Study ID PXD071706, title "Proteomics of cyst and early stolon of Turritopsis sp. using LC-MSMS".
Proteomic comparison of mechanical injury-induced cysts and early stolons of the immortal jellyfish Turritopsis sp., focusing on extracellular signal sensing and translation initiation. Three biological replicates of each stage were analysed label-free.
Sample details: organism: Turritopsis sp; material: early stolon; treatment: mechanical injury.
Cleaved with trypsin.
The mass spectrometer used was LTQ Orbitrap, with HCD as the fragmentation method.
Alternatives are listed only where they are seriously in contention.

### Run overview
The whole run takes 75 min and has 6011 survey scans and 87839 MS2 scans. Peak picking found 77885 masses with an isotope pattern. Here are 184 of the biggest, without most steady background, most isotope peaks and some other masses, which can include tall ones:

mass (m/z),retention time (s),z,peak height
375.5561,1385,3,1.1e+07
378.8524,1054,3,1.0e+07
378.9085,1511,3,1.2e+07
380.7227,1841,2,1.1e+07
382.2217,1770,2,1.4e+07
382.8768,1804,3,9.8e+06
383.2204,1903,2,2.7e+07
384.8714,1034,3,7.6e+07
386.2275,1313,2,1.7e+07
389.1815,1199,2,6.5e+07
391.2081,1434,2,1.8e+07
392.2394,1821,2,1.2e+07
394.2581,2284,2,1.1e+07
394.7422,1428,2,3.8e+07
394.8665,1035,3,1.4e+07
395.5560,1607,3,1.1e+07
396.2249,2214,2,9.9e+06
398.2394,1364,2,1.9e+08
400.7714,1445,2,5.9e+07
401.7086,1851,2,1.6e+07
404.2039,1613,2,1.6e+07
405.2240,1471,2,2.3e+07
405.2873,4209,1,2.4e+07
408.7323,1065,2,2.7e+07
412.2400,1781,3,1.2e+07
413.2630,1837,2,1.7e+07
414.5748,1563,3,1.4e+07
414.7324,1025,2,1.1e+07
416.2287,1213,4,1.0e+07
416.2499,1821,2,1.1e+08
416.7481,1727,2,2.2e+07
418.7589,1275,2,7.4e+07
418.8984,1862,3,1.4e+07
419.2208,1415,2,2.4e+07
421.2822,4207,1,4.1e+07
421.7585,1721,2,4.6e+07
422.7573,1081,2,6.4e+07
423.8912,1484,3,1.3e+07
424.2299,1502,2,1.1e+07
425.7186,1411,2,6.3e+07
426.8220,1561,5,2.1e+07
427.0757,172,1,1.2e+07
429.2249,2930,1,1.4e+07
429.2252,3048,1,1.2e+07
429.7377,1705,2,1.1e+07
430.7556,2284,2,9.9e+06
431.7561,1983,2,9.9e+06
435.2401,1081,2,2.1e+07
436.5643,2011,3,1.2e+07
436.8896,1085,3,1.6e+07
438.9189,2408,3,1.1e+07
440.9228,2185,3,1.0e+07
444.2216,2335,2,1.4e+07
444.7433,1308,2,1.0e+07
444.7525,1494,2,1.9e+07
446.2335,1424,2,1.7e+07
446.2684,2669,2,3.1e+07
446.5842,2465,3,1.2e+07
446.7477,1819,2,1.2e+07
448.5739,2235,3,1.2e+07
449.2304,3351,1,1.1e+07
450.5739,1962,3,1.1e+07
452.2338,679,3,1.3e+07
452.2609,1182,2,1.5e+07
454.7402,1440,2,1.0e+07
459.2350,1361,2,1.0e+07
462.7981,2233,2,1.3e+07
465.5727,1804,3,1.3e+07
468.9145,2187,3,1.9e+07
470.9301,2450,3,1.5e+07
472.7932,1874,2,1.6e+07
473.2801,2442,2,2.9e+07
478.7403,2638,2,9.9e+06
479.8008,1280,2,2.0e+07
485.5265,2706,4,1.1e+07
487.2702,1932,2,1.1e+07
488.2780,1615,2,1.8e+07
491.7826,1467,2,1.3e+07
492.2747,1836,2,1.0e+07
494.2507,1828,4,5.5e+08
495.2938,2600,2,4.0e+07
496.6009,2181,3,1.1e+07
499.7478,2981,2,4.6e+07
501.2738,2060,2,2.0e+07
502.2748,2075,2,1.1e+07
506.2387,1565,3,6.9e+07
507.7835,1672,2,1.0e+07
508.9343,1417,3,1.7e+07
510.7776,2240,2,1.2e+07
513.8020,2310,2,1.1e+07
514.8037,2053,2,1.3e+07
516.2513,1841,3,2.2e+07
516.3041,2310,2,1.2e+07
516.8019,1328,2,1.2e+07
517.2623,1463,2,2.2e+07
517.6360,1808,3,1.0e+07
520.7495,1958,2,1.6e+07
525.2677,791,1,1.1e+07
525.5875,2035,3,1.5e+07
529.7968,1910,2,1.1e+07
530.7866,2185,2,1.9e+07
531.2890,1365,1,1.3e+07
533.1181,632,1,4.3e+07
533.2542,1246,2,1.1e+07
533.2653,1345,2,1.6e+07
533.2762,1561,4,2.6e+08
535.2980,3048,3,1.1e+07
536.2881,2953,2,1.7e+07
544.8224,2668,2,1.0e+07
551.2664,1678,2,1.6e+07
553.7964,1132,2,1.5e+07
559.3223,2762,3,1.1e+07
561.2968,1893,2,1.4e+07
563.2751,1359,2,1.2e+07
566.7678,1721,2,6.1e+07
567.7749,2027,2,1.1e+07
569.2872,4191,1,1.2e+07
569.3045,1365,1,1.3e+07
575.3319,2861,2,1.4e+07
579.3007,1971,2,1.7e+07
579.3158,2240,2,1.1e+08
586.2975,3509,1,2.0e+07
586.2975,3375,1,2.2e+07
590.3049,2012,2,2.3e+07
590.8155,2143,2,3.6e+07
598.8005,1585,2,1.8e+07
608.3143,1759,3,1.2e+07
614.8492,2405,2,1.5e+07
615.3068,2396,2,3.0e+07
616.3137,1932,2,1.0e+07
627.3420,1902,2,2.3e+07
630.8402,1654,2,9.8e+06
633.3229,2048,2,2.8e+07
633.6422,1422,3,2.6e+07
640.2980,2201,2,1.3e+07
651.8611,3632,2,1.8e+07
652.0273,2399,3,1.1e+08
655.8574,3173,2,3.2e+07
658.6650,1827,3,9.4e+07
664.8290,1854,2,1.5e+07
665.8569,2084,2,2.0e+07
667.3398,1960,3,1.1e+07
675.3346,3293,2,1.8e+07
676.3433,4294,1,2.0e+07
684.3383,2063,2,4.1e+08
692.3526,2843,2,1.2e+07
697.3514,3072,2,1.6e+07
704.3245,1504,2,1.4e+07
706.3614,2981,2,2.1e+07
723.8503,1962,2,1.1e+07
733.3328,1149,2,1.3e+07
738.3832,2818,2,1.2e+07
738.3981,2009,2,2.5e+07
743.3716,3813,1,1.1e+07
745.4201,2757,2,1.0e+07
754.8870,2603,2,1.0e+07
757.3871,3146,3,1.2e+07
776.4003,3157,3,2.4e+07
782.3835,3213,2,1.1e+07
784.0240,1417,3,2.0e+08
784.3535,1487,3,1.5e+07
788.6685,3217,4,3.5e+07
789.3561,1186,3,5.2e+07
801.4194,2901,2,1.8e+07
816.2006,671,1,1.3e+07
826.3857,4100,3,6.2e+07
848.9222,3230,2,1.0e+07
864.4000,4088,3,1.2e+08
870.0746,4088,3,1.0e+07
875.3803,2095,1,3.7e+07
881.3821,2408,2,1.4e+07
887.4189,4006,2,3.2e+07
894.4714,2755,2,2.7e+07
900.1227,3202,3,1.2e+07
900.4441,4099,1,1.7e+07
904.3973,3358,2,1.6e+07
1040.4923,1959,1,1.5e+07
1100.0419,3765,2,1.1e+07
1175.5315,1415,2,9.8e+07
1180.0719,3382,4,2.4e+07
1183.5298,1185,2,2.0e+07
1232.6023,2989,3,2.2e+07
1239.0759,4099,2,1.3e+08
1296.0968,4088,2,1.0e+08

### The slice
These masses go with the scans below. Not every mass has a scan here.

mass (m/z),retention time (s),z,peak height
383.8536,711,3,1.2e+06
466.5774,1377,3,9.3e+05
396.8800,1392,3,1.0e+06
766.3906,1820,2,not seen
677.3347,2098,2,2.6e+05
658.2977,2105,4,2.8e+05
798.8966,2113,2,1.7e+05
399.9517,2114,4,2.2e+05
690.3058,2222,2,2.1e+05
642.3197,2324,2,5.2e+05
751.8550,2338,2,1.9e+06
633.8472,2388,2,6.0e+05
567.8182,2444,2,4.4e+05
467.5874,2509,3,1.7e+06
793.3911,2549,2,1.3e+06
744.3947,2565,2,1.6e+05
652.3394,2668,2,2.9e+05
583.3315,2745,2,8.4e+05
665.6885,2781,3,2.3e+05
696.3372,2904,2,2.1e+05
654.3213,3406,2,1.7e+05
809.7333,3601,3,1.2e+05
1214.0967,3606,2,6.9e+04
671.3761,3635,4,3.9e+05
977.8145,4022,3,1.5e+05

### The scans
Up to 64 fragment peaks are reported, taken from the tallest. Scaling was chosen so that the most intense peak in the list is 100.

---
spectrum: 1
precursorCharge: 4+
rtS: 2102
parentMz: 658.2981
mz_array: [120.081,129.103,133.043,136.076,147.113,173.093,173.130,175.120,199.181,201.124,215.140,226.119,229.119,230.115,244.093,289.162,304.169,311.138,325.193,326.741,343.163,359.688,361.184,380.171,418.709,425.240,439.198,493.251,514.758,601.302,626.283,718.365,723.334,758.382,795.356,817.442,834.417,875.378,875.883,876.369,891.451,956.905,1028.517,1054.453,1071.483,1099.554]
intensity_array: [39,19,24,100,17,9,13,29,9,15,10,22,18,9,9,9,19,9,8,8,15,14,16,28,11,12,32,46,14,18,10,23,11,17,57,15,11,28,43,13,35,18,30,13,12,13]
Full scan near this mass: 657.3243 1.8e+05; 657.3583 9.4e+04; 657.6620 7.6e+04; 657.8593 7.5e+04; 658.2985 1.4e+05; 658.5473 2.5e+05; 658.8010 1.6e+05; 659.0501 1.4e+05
Peak labels: 175.120 (y1 +R); 361.184 (y3 +AD); 834.417 (y8); 891.451 (y9 +G); 1028.517 (y10 +H); 514.758 (y10^2); 1099.554 (y11 +A); 723.334 (y13^2 +C(cam)W); 795.356 (y15^2 +GS); 875.378 (y16^2 +C(cam)); 956.905 (y17^2 +Y); 380.171 (b3 +NQH); 493.251 (b4 +I); 718.365 (b6 +PQ); 359.688 (b6^2); 226.119 (internal PQ); 133.043 (C(cam) immonium); 136.076 (Y immonium); 875.883 (y16^2 isotope)
ID: NQHIPQYC(cam)GSC(cam)WAHGTTSALADR
Match probability: 0.99

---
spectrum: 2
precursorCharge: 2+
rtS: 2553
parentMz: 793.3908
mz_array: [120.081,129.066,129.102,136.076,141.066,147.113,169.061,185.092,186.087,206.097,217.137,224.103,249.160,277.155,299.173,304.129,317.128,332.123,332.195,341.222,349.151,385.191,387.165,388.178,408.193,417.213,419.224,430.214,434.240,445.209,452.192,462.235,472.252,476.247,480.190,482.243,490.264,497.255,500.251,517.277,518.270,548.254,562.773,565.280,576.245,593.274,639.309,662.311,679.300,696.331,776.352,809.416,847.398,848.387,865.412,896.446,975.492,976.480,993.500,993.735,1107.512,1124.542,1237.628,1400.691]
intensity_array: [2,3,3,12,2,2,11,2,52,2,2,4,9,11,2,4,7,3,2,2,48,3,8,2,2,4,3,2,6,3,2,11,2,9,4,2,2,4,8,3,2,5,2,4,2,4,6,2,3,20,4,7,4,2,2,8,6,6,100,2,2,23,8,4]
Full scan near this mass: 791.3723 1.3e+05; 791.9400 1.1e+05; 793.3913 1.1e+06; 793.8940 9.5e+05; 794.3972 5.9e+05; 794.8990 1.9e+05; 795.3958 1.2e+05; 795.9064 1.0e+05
Peak labels: 147.113 (y1 +K); 332.195 (y3 +NA); 419.224 (y4 +S); 476.247 (y5 +G); 639.309 (y6 +Y); 696.331 (y7 +G); 809.416 (y8 +I); 896.446 (y9 +S); 993.500 (y10 +P); 497.255 (y10^2); 1124.542 (y11 +M); 562.773 (y11^2); 1237.628 (y12 +L); 1400.691 (y13 +Y); 186.087 (b2 +GQ); 349.151 (b3 +Y); 462.235 (b4 +L); 593.274 (b5 +M); 129.102 (y1-H2O); 679.300 (y7-NH3); 975.492 (y10-H2O); 976.480 (y10-NH3); 1107.512 (y11-NH3); 169.061 (b2-NH3); 332.123 (b3-NH3); 445.209 (b4-NH3); 576.245 (b5-NH3); 434.240 (a4); 565.280 (a5); 185.092 (internal PS); 249.160 (internal YL-CO); 277.155 (internal YL); 408.193 (internal YLM); 136.076 (Y immonium)
ID: GQYLMPSIGYGSNAK
Match probability: 0.99

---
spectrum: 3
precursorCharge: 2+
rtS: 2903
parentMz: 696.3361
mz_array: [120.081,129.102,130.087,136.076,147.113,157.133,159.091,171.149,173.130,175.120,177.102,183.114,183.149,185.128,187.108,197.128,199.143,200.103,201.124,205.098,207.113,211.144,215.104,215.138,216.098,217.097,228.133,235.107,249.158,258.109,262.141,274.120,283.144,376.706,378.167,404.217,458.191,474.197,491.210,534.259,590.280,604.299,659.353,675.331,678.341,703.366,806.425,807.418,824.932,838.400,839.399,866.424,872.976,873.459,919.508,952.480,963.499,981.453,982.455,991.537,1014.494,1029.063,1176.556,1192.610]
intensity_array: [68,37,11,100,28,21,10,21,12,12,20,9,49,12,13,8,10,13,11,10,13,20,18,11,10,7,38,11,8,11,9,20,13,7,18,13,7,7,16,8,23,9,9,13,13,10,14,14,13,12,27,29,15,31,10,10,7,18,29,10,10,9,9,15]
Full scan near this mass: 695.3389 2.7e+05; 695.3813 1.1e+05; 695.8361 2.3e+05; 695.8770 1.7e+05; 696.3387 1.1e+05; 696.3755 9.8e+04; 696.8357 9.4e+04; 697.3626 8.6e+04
Peak labels: 147.113 (y1 +K); 262.141 (y2 +D); 491.210 (y4 +ND); 590.280 (y5 +V); 703.366 (y6 +I); 866.424 (y7 +Y); 1176.556 (y9 +YF); 215.104 (b2 +VD); 378.167 (b3 +Y); 1014.494 (b8); 129.102 (y1-H2O); 130.087 (y1-NH3); 187.108 (a2); 120.081 (F immonium); 136.076 (Y immonium)
ID: VDYFYIVNDDK via the M+1 peak
Match probability: 0.99

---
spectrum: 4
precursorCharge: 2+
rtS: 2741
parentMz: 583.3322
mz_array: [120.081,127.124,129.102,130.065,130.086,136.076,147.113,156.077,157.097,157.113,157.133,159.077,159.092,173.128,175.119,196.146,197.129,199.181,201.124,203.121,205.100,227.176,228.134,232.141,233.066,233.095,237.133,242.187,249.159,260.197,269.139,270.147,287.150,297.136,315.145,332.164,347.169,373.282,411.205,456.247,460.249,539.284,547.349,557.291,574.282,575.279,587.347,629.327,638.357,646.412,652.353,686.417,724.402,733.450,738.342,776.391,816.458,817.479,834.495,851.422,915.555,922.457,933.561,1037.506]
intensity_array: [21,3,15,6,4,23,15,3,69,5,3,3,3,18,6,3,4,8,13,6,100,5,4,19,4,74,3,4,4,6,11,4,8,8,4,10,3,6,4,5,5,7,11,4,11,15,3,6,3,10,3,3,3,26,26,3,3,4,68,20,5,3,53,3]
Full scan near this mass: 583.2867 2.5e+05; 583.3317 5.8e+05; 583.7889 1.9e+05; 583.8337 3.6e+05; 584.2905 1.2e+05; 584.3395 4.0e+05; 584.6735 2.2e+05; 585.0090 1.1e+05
Peak labels: 147.113 (y1 +K); 260.197 (y2 +L); 373.282 (y3 +L); 547.349 (y5 +SS); 646.412 (y6 +V); 733.450 (y7 +S); 834.495 (y8 +T); 933.561 (y9 +V); 233.095 (b2 +TM); 332.164 (b3 +V); 129.102 (y1-H2O); 130.086 (y1-NH3); 242.187 (y2-H2O); 915.555 (y9-H2O); 205.100 (a2); 173.128 (internal VT-CO); 199.181 (internal LL-CO); 201.124 (internal VT); 227.176 (internal LL)
ID: TMVTSVSSLLK
Match probability: 0.99

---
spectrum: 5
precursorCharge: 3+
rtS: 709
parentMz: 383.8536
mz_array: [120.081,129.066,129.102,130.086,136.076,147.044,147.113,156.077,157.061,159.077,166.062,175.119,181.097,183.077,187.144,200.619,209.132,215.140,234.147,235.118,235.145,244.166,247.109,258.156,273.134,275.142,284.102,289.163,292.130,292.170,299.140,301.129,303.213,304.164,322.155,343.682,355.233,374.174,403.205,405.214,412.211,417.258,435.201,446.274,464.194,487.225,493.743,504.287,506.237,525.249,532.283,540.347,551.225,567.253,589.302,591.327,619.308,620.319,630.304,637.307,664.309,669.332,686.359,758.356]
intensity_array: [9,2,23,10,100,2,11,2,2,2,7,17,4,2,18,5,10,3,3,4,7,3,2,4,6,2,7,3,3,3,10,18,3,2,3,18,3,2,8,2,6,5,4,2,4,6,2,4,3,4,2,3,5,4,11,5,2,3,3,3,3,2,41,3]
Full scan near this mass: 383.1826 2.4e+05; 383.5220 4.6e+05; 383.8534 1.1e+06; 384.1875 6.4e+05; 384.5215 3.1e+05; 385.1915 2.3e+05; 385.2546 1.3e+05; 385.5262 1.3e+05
Peak labels: 175.119 (y1 +R); 303.213 (y2 +K); 417.258 (y3 +N); 209.132 (y3^2); 532.283 (y4 +D); 589.302 (y5 +G); 686.359 (y6 +P); 343.682 (y6^2); 412.211 (y7^2 +H); 275.142 (y7^3); 493.743 (y8^2 +Y); 464.194 (b3 +YYH); 200.619 (y3-NH3^2); 669.332 (y6-NH3); 403.205 (y7-H2O^2); 299.140 (a2); 235.118 (internal HP); 273.134 (internal YH-CO); 301.129 (internal YH); 136.076 (Y immonium)
ID: YYHPGDNKR
Match probability: 0.99

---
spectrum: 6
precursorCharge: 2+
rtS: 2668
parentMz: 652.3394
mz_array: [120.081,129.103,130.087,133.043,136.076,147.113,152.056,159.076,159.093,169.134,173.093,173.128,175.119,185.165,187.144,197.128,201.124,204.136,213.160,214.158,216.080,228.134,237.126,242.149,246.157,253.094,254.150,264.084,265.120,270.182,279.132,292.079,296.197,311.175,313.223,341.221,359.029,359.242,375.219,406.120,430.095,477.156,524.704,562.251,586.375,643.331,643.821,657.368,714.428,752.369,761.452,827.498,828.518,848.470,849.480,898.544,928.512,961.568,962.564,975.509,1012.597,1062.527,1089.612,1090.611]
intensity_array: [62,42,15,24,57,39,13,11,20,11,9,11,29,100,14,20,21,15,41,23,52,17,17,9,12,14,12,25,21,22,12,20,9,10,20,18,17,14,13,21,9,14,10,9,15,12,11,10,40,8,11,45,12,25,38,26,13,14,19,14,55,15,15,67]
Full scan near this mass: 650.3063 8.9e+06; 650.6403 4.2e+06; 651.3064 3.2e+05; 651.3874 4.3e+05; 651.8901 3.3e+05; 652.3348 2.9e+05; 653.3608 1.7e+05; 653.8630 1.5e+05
Peak labels: 175.119 (y1 +R); 246.157 (y2 +A); 359.242 (y3 +L); 586.375 (y5 +QV); 714.428 (y6 +Q); 827.498 (y7 +L); 898.544 (y8 +A); 1012.597 (y9 +N); 292.079 (b2 +C(cam)M); 406.120 (b3 +N); 477.156 (b4 +A); 133.043 (a1); 264.084 (a2); 643.331 (precursor-H2O^2); 643.821 (precursor-NH3^2); 341.221 (internal QVL)
ID: C(cam)MNALQQVLAR
Match probability: 0.99

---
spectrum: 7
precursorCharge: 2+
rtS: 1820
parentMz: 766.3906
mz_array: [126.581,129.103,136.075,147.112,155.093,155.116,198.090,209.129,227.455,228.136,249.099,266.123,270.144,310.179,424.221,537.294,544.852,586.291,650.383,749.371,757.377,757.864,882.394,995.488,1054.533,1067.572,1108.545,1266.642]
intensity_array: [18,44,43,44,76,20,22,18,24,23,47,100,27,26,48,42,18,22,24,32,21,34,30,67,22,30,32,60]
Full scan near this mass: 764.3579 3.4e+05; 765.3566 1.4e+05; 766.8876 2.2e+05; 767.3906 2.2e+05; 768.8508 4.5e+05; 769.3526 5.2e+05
Peak labels: 147.112 (y1 +K); 310.179 (y2 +Y); 424.221 (y3 +N); 537.294 (y4 +I); 650.383 (y5 +I); 1266.642 (y11); 266.123 (b2 +HQ); 882.394 (b8); 995.488 (b9 +I); 1108.545 (b10 +I); 129.103 (y1-H2O); 249.099 (b2-NH3); 757.377 (precursor-H2O^2); 757.864 (precursor-NH3^2); 136.075 (Y immonium)
ID: HQSLAGC(cam)QIINYK
Match probability: 0.99

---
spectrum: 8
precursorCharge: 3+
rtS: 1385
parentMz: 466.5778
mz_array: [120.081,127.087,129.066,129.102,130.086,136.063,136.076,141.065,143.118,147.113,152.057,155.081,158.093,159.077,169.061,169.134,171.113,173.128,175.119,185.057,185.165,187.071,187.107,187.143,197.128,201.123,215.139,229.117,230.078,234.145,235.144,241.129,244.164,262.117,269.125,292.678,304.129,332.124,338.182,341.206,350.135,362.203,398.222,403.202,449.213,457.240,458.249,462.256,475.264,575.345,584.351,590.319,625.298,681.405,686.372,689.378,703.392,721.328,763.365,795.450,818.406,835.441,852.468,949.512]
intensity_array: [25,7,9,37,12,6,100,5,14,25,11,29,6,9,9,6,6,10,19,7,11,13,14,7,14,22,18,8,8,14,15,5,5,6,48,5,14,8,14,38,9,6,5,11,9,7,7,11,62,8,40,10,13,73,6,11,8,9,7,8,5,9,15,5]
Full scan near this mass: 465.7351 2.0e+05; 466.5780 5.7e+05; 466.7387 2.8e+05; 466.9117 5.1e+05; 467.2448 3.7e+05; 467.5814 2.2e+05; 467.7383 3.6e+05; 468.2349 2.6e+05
Peak labels: 147.113 (y1 +K); 244.164 (y2 +P); 584.351 (y5 +PSR); 292.678 (y5^2); 681.405 (y6 +P); 341.206 (y6^2); 795.450 (y7 +N); 852.468 (y8 +G); 949.512 (y9 +P); 475.264 (y9^2); 187.071 (b2 +EG); 350.135 (b3 +Y); 129.102 (y1-H2O); 130.086 (y1-NH3); 835.441 (y8-NH3); 169.061 (b2-H2O); 332.124 (b3-H2O); 159.077 (a2); 127.087 (internal PG-CO); 155.081 (internal PG); 169.134 (internal VP-CO); 197.128 (internal VP); 269.125 (internal PGN); 136.076 (Y immonium)
ID: EGYVPGNPPSRPK
Match probability: 0.99

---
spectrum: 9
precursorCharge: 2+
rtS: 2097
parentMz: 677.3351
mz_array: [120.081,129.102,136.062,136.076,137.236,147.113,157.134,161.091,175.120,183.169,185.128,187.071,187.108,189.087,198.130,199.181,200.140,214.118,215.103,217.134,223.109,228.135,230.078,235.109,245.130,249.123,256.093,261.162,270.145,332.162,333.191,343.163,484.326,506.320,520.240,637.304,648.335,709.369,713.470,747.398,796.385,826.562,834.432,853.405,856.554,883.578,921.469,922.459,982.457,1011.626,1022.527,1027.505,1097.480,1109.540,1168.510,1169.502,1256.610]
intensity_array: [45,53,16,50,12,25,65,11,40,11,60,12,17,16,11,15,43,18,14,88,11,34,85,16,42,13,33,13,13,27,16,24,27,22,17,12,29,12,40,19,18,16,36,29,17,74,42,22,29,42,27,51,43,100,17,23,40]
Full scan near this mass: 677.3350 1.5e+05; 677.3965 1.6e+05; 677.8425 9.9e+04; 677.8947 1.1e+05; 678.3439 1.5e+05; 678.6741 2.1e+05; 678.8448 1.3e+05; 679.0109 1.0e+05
Peak labels: 175.120 (y1 +R); 333.191 (y3 +SA); 648.335 (y6 +SLD); 747.398 (y7 +V); 834.432 (y8 +S); 921.469 (y9 +S); 1022.527 (y10 +T); 1109.540 (y11 +S); 1256.610 (y12 +F); 245.130 (b2 +PF); 332.162 (b3 +S); 520.240 (b5 +TS); 217.134 (a2); 120.081 (F immonium)
ID: PFSTSSVSLDSAR
Match probability: 0.99

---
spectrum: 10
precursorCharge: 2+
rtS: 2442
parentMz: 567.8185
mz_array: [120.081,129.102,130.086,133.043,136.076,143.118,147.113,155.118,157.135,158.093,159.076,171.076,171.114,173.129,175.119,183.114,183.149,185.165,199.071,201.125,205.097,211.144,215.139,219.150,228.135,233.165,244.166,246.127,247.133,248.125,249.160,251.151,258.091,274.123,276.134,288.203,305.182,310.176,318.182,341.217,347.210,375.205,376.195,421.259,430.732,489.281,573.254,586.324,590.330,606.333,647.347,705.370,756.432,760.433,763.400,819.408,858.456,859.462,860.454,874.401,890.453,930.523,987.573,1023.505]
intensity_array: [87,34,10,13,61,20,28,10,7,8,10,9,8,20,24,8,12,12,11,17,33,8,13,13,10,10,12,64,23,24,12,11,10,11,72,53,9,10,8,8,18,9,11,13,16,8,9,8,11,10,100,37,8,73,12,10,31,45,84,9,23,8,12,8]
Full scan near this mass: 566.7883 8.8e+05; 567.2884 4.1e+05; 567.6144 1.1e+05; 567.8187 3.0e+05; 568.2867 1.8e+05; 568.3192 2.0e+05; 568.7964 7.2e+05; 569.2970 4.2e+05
Peak labels: 175.119 (y1 +R); 376.195 (y4 +SGG); 489.281 (y5 +L); 590.330 (y6 +T); 647.347 (y7 +G); 760.433 (y8 +L); 930.523 (y10 +AV); 987.573 (y11 +G); 205.097 (b2 +FG); 276.134 (b3 +A); 375.205 (b4 +V); 158.093 (y1-NH3); 347.210 (a4); 228.135 (internal GAV); 341.217 (internal GAVL); 120.081 (F immonium)
ID: FGAVLGTLSGGR
Match probability: 0.99

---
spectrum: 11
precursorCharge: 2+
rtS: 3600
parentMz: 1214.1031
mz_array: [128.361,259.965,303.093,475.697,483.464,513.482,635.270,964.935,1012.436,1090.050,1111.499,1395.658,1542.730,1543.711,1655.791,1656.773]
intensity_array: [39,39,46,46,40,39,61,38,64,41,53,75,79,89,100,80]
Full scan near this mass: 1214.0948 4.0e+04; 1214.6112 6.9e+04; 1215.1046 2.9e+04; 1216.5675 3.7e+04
Peak labels: 635.270 (y7); 1012.436 (y10 +YDV); 1111.499 (y11 +V); 1395.658 (y14 +GNI); 1542.730 (y15 +F); 1655.791 (y16 +I)
ID: VASTENGIIFGNIVYDVSGGSGDR
Match probability: 0.90

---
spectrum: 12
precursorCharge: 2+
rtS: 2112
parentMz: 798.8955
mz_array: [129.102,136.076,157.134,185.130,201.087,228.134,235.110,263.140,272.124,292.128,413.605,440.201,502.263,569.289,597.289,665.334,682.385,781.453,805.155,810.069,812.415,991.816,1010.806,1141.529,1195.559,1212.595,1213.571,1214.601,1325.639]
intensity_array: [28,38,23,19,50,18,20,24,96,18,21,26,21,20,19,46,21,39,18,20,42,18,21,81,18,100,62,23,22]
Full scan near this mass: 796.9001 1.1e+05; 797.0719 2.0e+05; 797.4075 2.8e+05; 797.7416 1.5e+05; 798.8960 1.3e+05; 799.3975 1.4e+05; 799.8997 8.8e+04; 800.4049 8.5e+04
Peak labels: 502.263 (y4); 665.334 (y5 +Y); 812.415 (y6 +F); 1141.529 (y9 +SNQ); 1212.595 (y10 +A); 1325.639 (y11 +I); 201.087 (b2 +EA); 272.124 (b3 +A); 1195.559 (y10-NH3); 157.134 (internal AI-CO); 185.130 (internal AI); 263.140 (internal YV); 136.076 (Y immonium)
ID: EAAIASNQFYVNNR
Match probability: 0.99

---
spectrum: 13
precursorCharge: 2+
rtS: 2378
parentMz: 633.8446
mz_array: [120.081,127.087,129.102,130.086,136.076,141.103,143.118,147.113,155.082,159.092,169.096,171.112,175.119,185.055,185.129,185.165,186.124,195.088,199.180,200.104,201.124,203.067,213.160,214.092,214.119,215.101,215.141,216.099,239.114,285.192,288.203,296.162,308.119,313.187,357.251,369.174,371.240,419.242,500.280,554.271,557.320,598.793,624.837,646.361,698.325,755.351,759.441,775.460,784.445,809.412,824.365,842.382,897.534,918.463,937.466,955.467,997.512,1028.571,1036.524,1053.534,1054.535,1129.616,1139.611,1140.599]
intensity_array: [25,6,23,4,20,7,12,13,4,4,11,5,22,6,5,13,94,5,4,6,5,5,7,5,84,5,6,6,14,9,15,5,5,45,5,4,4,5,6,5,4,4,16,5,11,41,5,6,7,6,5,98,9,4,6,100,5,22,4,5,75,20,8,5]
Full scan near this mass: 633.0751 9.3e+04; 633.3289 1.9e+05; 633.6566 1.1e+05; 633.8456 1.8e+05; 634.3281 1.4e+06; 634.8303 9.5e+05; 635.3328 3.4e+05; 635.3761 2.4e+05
Peak labels: 175.119 (y1 +R); 371.240 (y3 +PV); 557.320 (y4 +W); 784.445 (y6 +QV); 897.534 (y7 +L); 1028.571 (y8 +M); 1129.616 (y9 +T); 239.114 (b2 +HT); 624.837 (precursor-H2O^2); 159.092 (W immonium)
ID: HTMLQVWPVR
Match probability: 0.90
Probable co-eluting peptide: NVVLSGGSTMFR [z=2] - 214.119 (b2); 313.187 (b3); 698.325 (y6); 755.351 (y7); 842.382 (y8); 955.467 (y9); 1054.535 (y10)

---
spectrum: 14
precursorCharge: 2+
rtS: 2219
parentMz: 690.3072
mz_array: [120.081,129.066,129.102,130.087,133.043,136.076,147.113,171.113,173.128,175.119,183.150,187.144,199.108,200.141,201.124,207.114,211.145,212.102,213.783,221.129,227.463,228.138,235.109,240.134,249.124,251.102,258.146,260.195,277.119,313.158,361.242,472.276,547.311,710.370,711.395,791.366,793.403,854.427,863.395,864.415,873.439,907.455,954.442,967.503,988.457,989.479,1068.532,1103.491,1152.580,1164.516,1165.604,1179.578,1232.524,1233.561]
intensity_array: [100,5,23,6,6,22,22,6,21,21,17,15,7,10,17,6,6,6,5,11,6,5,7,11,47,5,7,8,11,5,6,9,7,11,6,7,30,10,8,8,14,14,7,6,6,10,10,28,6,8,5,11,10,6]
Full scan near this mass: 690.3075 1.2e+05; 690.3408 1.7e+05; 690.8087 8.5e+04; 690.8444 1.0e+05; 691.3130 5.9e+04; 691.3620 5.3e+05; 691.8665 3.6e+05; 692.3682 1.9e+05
Peak labels: 147.113 (y1 +K); 260.195 (y2 +I); 547.311 (y5 +GE(me)S); 710.370 (y6 +Y); 873.439 (y7 +Y); 988.457 (y8 +D); 1103.491 (y9 +D); 1232.524 (y10 +E); 277.119 (b2 +FE); 129.102 (y1-H2O); 130.087 (y1-NH3); 472.276 (y4-H2O); 249.124 (a2); 173.128 (internal SI-CO); 201.124 (internal SI); 120.081 (F immonium); 136.076 (Y immonium)
ID: FEDDYYGE(me)SIK
Match probability: 0.75

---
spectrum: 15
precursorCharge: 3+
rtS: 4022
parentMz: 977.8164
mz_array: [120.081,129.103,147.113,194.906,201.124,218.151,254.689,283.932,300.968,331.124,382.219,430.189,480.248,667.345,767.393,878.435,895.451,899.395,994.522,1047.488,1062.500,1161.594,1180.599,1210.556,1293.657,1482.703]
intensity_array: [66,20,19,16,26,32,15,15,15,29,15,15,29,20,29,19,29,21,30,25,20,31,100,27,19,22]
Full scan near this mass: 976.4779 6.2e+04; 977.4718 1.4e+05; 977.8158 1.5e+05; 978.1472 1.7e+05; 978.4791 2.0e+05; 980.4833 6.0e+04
Peak labels: 147.113 (y1 +K); 218.151 (y2 +A); 480.248 (y4 +FD); 767.393 (y7 +TSV); 895.451 (y8 +Q); 994.522 (y9 +V); 1180.599 (y11 +GE); 1293.657 (y12 +I); 1062.500 (b10); 1161.594 (b11 +V); 201.124 (y2-NH3); 878.435 (y8-NH3); 129.103 (a2); 331.124 (internal SQD); 120.081 (F immonium)
ID: GVLGYTEDQVVSQDFIGEVQTSVFDAK
Match probability: 0.90

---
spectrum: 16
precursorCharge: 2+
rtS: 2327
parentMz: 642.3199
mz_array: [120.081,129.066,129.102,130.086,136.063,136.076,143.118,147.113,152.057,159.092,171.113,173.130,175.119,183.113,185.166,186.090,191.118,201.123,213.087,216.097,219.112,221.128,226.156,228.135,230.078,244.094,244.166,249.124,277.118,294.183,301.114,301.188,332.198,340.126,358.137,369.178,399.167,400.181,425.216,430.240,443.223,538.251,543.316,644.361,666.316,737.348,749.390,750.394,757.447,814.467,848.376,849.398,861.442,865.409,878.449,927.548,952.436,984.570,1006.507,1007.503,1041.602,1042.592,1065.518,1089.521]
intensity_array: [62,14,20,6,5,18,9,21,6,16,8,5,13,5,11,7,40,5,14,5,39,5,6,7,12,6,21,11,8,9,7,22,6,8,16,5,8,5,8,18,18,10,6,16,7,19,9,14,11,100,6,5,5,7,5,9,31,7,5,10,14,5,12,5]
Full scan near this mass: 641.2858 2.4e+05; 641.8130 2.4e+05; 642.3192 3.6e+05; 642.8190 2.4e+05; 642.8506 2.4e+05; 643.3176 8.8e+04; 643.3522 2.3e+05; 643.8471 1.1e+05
Peak labels: 147.113 (y1 +K); 294.183 (y2 +F); 538.251 (y4 +ED); 666.316 (y5 +Q); 737.348 (y6 +A); 369.178 (y6^2); 865.409 (y7 +Q); 952.436 (y8 +S); 1065.518 (y9 +L); 219.112 (b2 +AF); 332.198 (b3 +L); 129.102 (y1-H2O); 130.086 (y1-NH3); 848.376 (y7-NH3); 191.118 (a2); 120.081 (F immonium)
ID: AFLSQAQEDFK
Match probability: 0.99

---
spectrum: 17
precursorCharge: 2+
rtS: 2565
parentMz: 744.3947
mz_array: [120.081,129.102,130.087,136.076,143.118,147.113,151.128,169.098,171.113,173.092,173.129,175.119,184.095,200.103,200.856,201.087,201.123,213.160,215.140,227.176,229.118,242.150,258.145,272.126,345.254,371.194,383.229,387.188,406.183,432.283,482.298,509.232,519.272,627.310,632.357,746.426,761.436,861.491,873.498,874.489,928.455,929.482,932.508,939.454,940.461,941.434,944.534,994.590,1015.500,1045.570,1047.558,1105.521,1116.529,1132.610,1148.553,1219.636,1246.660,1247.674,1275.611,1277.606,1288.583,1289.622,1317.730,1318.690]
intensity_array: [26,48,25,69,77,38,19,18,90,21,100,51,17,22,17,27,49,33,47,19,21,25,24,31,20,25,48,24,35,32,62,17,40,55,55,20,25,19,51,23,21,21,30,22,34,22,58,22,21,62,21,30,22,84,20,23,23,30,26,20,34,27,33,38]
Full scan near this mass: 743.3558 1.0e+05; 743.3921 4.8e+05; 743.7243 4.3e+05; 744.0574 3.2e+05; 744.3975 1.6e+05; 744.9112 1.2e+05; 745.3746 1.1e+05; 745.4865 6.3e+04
Peak labels: 175.119 (y1 +R); 406.183 (y3 +AC(cam)); 519.272 (y4 +L); 632.357 (y5 +L); 873.498 (y7 +QL); 944.534 (y8 +A); 1045.570 (y9 +T); 1132.610 (y10 +S); 1246.660 (y11 +N); 171.113 (b2 +AV); 242.150 (b3 +A); 143.118 (a2); 1247.674 (y11 isotope)
ID: AVANSTAQLLLAC(cam)R
Match probability: 0.90

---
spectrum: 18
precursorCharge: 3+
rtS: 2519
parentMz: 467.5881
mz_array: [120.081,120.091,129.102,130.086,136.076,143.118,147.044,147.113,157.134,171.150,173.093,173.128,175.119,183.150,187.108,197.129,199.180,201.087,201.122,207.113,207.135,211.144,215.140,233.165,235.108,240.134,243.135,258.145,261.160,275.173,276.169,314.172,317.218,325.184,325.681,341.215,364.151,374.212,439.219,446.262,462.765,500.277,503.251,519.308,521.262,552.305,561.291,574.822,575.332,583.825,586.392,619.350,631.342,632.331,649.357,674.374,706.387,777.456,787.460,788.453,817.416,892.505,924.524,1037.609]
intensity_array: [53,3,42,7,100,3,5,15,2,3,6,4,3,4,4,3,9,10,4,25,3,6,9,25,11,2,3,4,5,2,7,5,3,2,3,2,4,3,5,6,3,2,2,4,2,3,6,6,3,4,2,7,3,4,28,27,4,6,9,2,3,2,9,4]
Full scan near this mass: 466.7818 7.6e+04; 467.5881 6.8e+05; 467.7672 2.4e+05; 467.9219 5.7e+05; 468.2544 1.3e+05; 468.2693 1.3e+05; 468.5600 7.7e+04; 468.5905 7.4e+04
Peak labels: no ion series assigned
ID: unidentified

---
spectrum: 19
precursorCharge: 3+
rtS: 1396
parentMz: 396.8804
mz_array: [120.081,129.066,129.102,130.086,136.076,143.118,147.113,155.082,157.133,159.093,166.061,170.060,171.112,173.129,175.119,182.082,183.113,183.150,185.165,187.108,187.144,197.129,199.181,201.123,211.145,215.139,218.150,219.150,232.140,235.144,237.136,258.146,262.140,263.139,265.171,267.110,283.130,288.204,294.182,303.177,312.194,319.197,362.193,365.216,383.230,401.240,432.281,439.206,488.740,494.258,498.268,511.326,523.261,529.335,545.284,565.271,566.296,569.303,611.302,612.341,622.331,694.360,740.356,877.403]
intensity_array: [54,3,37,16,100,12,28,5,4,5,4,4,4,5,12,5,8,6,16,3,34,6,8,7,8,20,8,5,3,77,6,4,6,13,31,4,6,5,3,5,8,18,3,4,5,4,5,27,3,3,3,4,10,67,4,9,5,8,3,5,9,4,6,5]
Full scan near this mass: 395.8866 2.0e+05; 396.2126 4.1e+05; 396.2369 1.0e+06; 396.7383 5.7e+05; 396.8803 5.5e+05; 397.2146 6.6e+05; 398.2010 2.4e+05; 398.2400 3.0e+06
Peak labels: 147.113 (y1 +K); 262.140 (y2 +D); 611.302 (y5 +SVY); 740.356 (y6 +E); 877.403 (y7 +H); 439.206 (y7^2); 488.740 (y8^2 +V); 545.284 (y9^2 +L); 129.102 (y1-H2O); 130.086 (y1-NH3); 185.165 (a2); 136.076 (Y immonium)
ID: VLVHESVYDK
Match probability: 0.99

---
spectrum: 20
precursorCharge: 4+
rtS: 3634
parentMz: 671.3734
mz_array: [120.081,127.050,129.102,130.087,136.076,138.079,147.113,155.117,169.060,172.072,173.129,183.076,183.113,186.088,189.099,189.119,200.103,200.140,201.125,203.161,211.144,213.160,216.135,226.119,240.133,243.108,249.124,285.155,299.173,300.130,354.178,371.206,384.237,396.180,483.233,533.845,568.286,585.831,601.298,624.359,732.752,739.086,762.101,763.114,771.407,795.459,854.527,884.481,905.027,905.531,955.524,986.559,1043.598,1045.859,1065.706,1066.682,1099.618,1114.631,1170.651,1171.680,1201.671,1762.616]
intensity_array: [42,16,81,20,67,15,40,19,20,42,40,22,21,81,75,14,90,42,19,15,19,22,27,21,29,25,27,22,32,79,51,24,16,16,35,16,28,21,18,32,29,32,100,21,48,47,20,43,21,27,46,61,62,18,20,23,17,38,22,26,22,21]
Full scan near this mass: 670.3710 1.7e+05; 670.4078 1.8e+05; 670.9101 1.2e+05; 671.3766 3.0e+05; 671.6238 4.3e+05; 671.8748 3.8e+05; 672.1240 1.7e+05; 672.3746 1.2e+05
Peak labels: 147.113 (y1 +K); 601.298 (y4 +YYQ); 771.407 (y6 +VA); 884.481 (y7 +I); 955.524 (y8 +A); 1170.651 (y10 +SK); 585.831 (y10^2); 905.027 (y16^2); 986.559 (y17^2 +Y); 762.101 (y20^3 +AQL); 172.072 (b3 +GGG); 300.130 (b4 +Q); 129.102 (y1-H2O); 130.087 (y1-NH3); 243.108 (internal GGQ); 285.155 (internal GQV); 299.173 (internal QVA); 384.237 (internal VRQ); 136.076 (Y immonium); 905.531 (y16^2 isotope)
ID: GGGQVAQLYAVRQAISKAIVAYYQK
Match probability: 0.90

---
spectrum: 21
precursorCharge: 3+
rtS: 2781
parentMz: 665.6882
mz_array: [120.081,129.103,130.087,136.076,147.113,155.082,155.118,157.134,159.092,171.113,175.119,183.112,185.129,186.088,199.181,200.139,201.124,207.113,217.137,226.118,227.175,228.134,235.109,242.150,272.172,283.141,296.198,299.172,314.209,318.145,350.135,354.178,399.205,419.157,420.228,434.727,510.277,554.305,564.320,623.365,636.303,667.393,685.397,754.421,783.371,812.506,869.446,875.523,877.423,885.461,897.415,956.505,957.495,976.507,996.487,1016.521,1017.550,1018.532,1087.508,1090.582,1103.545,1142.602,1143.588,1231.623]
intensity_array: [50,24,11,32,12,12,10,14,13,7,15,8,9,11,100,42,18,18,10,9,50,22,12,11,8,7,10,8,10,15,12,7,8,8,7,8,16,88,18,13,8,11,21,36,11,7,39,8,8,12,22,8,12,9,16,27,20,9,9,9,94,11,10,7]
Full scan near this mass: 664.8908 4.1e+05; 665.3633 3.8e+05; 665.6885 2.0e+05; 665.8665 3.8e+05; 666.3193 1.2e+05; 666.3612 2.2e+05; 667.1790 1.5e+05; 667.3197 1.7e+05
Peak labels: 175.119 (y1 +R); 207.113 (y3^2 +TH); 510.277 (y4 +P); 623.365 (y5 +L); 885.461 (y7 +FD); 956.505 (y8 +A); 1142.602 (y10 +SV); 228.134 (b2 +NI); 299.172 (b3 +A); 434.727 (y7-NH3^2); 200.139 (a2); 120.081 (F immonium)
ID: NIAAGQQGLSVAFDLPTHR
Match probability: 0.99

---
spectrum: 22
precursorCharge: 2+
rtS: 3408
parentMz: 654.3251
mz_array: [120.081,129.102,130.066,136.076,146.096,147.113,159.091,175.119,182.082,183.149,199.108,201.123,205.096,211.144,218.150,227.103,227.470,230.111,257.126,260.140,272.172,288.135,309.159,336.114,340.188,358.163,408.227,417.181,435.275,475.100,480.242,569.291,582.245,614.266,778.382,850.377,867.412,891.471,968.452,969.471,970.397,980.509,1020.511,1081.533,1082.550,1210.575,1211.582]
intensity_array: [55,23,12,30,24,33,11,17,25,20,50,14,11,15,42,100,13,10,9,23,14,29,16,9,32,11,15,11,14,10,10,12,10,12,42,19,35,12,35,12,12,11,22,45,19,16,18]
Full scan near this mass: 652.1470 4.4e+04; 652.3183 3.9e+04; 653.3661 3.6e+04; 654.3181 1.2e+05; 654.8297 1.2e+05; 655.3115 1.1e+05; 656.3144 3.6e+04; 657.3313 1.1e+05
Peak labels: 147.113 (y1 +K); 218.150 (y2 +A); 480.242 (y4 +FD); 867.412 (y7 +QQM); 968.452 (y8 +T); 1081.533 (y9 +L); 1210.575 (y10 +E); 227.103 (b2 +PE); 340.188 (b3 +L); 569.291 (b5 +TQ); 129.102 (y1-H2O); 201.123 (y2-NH3); 850.377 (y7-NH3); 199.108 (a2); 257.126 (internal QQ); 120.081 (F immonium); 1211.582 (y10 isotope)
ID: PELTQQMFDAK
Match probability: 0.99

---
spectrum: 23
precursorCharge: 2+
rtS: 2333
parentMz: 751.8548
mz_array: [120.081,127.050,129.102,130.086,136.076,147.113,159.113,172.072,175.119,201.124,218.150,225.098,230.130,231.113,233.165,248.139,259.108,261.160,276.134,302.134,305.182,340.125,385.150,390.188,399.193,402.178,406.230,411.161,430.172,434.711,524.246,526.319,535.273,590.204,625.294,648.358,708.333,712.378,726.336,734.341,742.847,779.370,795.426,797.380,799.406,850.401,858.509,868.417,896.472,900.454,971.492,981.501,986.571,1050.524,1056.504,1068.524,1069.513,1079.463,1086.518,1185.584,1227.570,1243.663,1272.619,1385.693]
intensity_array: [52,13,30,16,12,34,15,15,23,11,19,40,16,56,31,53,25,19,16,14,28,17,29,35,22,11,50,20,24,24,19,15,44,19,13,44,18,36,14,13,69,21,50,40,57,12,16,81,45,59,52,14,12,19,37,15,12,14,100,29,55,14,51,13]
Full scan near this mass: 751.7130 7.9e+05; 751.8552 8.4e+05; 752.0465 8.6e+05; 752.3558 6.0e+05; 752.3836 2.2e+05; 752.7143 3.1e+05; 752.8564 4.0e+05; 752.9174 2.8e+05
Peak labels: 147.113 (y1 +K); 218.150 (y2 +A); 305.182 (y3 +S); 406.230 (y4 +T); 535.273 (y5 +E); 648.358 (y6 +L); 795.426 (y7 +F); 896.472 (y8 +T); 1056.504 (y9 +C(cam)); 1227.570 (y11 +GN); 276.134 (b2 +QF); 129.102 (y1-H2O); 130.086 (y1-NH3); 201.124 (y2-NH3); 259.108 (b2-NH3); 430.172 (b4-NH3); 590.204 (b5-NH3); 1079.463 (b9-H2O); 248.139 (a2); 742.847 (precursor-H2O^2); 120.081 (F immonium)
ID: QFGNC(cam)TFLETSAK
Match probability: 0.99
Probable co-eluting peptide: SHDALTTAALSVDATSGETHLR [z=3] - 175.119 (y1); 225.098 (b2); 340.125 (b3); 411.161 (b4); 524.246 (b5); 625.294 (b6); 712.378 (y6); 797.380 (b8); 799.406 (y7); 868.417 (b9); 900.454 (y8); 971.492 (y9); 981.501 (b10); 1086.518 (y10); 1185.584 (y11); 1272.619 (y12)

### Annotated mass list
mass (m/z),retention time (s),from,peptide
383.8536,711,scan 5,YYHPGDNKR
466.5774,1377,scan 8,EGYVPGNPPSRPK
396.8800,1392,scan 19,VLVHESVYDK
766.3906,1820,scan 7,HQSLAGC(cam)QIINYK
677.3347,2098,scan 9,PFSTSSVSLDSAR
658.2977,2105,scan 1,NQHIPQYC(cam)GSC(cam)WAHGTTSALADR
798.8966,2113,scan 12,EAAIASNQFYVNNR
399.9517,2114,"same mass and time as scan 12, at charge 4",EAAIASNQFYVNNR
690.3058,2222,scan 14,FEDDYYGE(me)SIK (uncertain)
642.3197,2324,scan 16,AFLSQAQEDFK
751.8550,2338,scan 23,QFGNC(cam)TFLETSAK
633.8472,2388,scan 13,HTMLQVWPVR
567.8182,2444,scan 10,FGAVLGTLSGGR
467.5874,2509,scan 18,unlabelled
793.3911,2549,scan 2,GQYLMPSIGYGSNAK
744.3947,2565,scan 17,AVANSTAQLLLAC(cam)R
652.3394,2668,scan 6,C(cam)MNALQQVLAR
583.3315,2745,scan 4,TMVTSVSSLLK
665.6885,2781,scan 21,NIAAGQQGLSVAFDLPTHR
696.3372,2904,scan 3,VDYFYIVNDDK via the M+1 peak
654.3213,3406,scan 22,PELTQQMFDAK
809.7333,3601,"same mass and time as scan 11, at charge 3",VASTENGIIFGNIVYDVSGGSGDR
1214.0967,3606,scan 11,VASTENGIIFGNIVYDVSGGSGDR
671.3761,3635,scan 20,GGGQVAQLYAVRQAISKAIVAYYQK
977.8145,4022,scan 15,GVLGYTEDQVVSQDFIGEVQTSVFDAK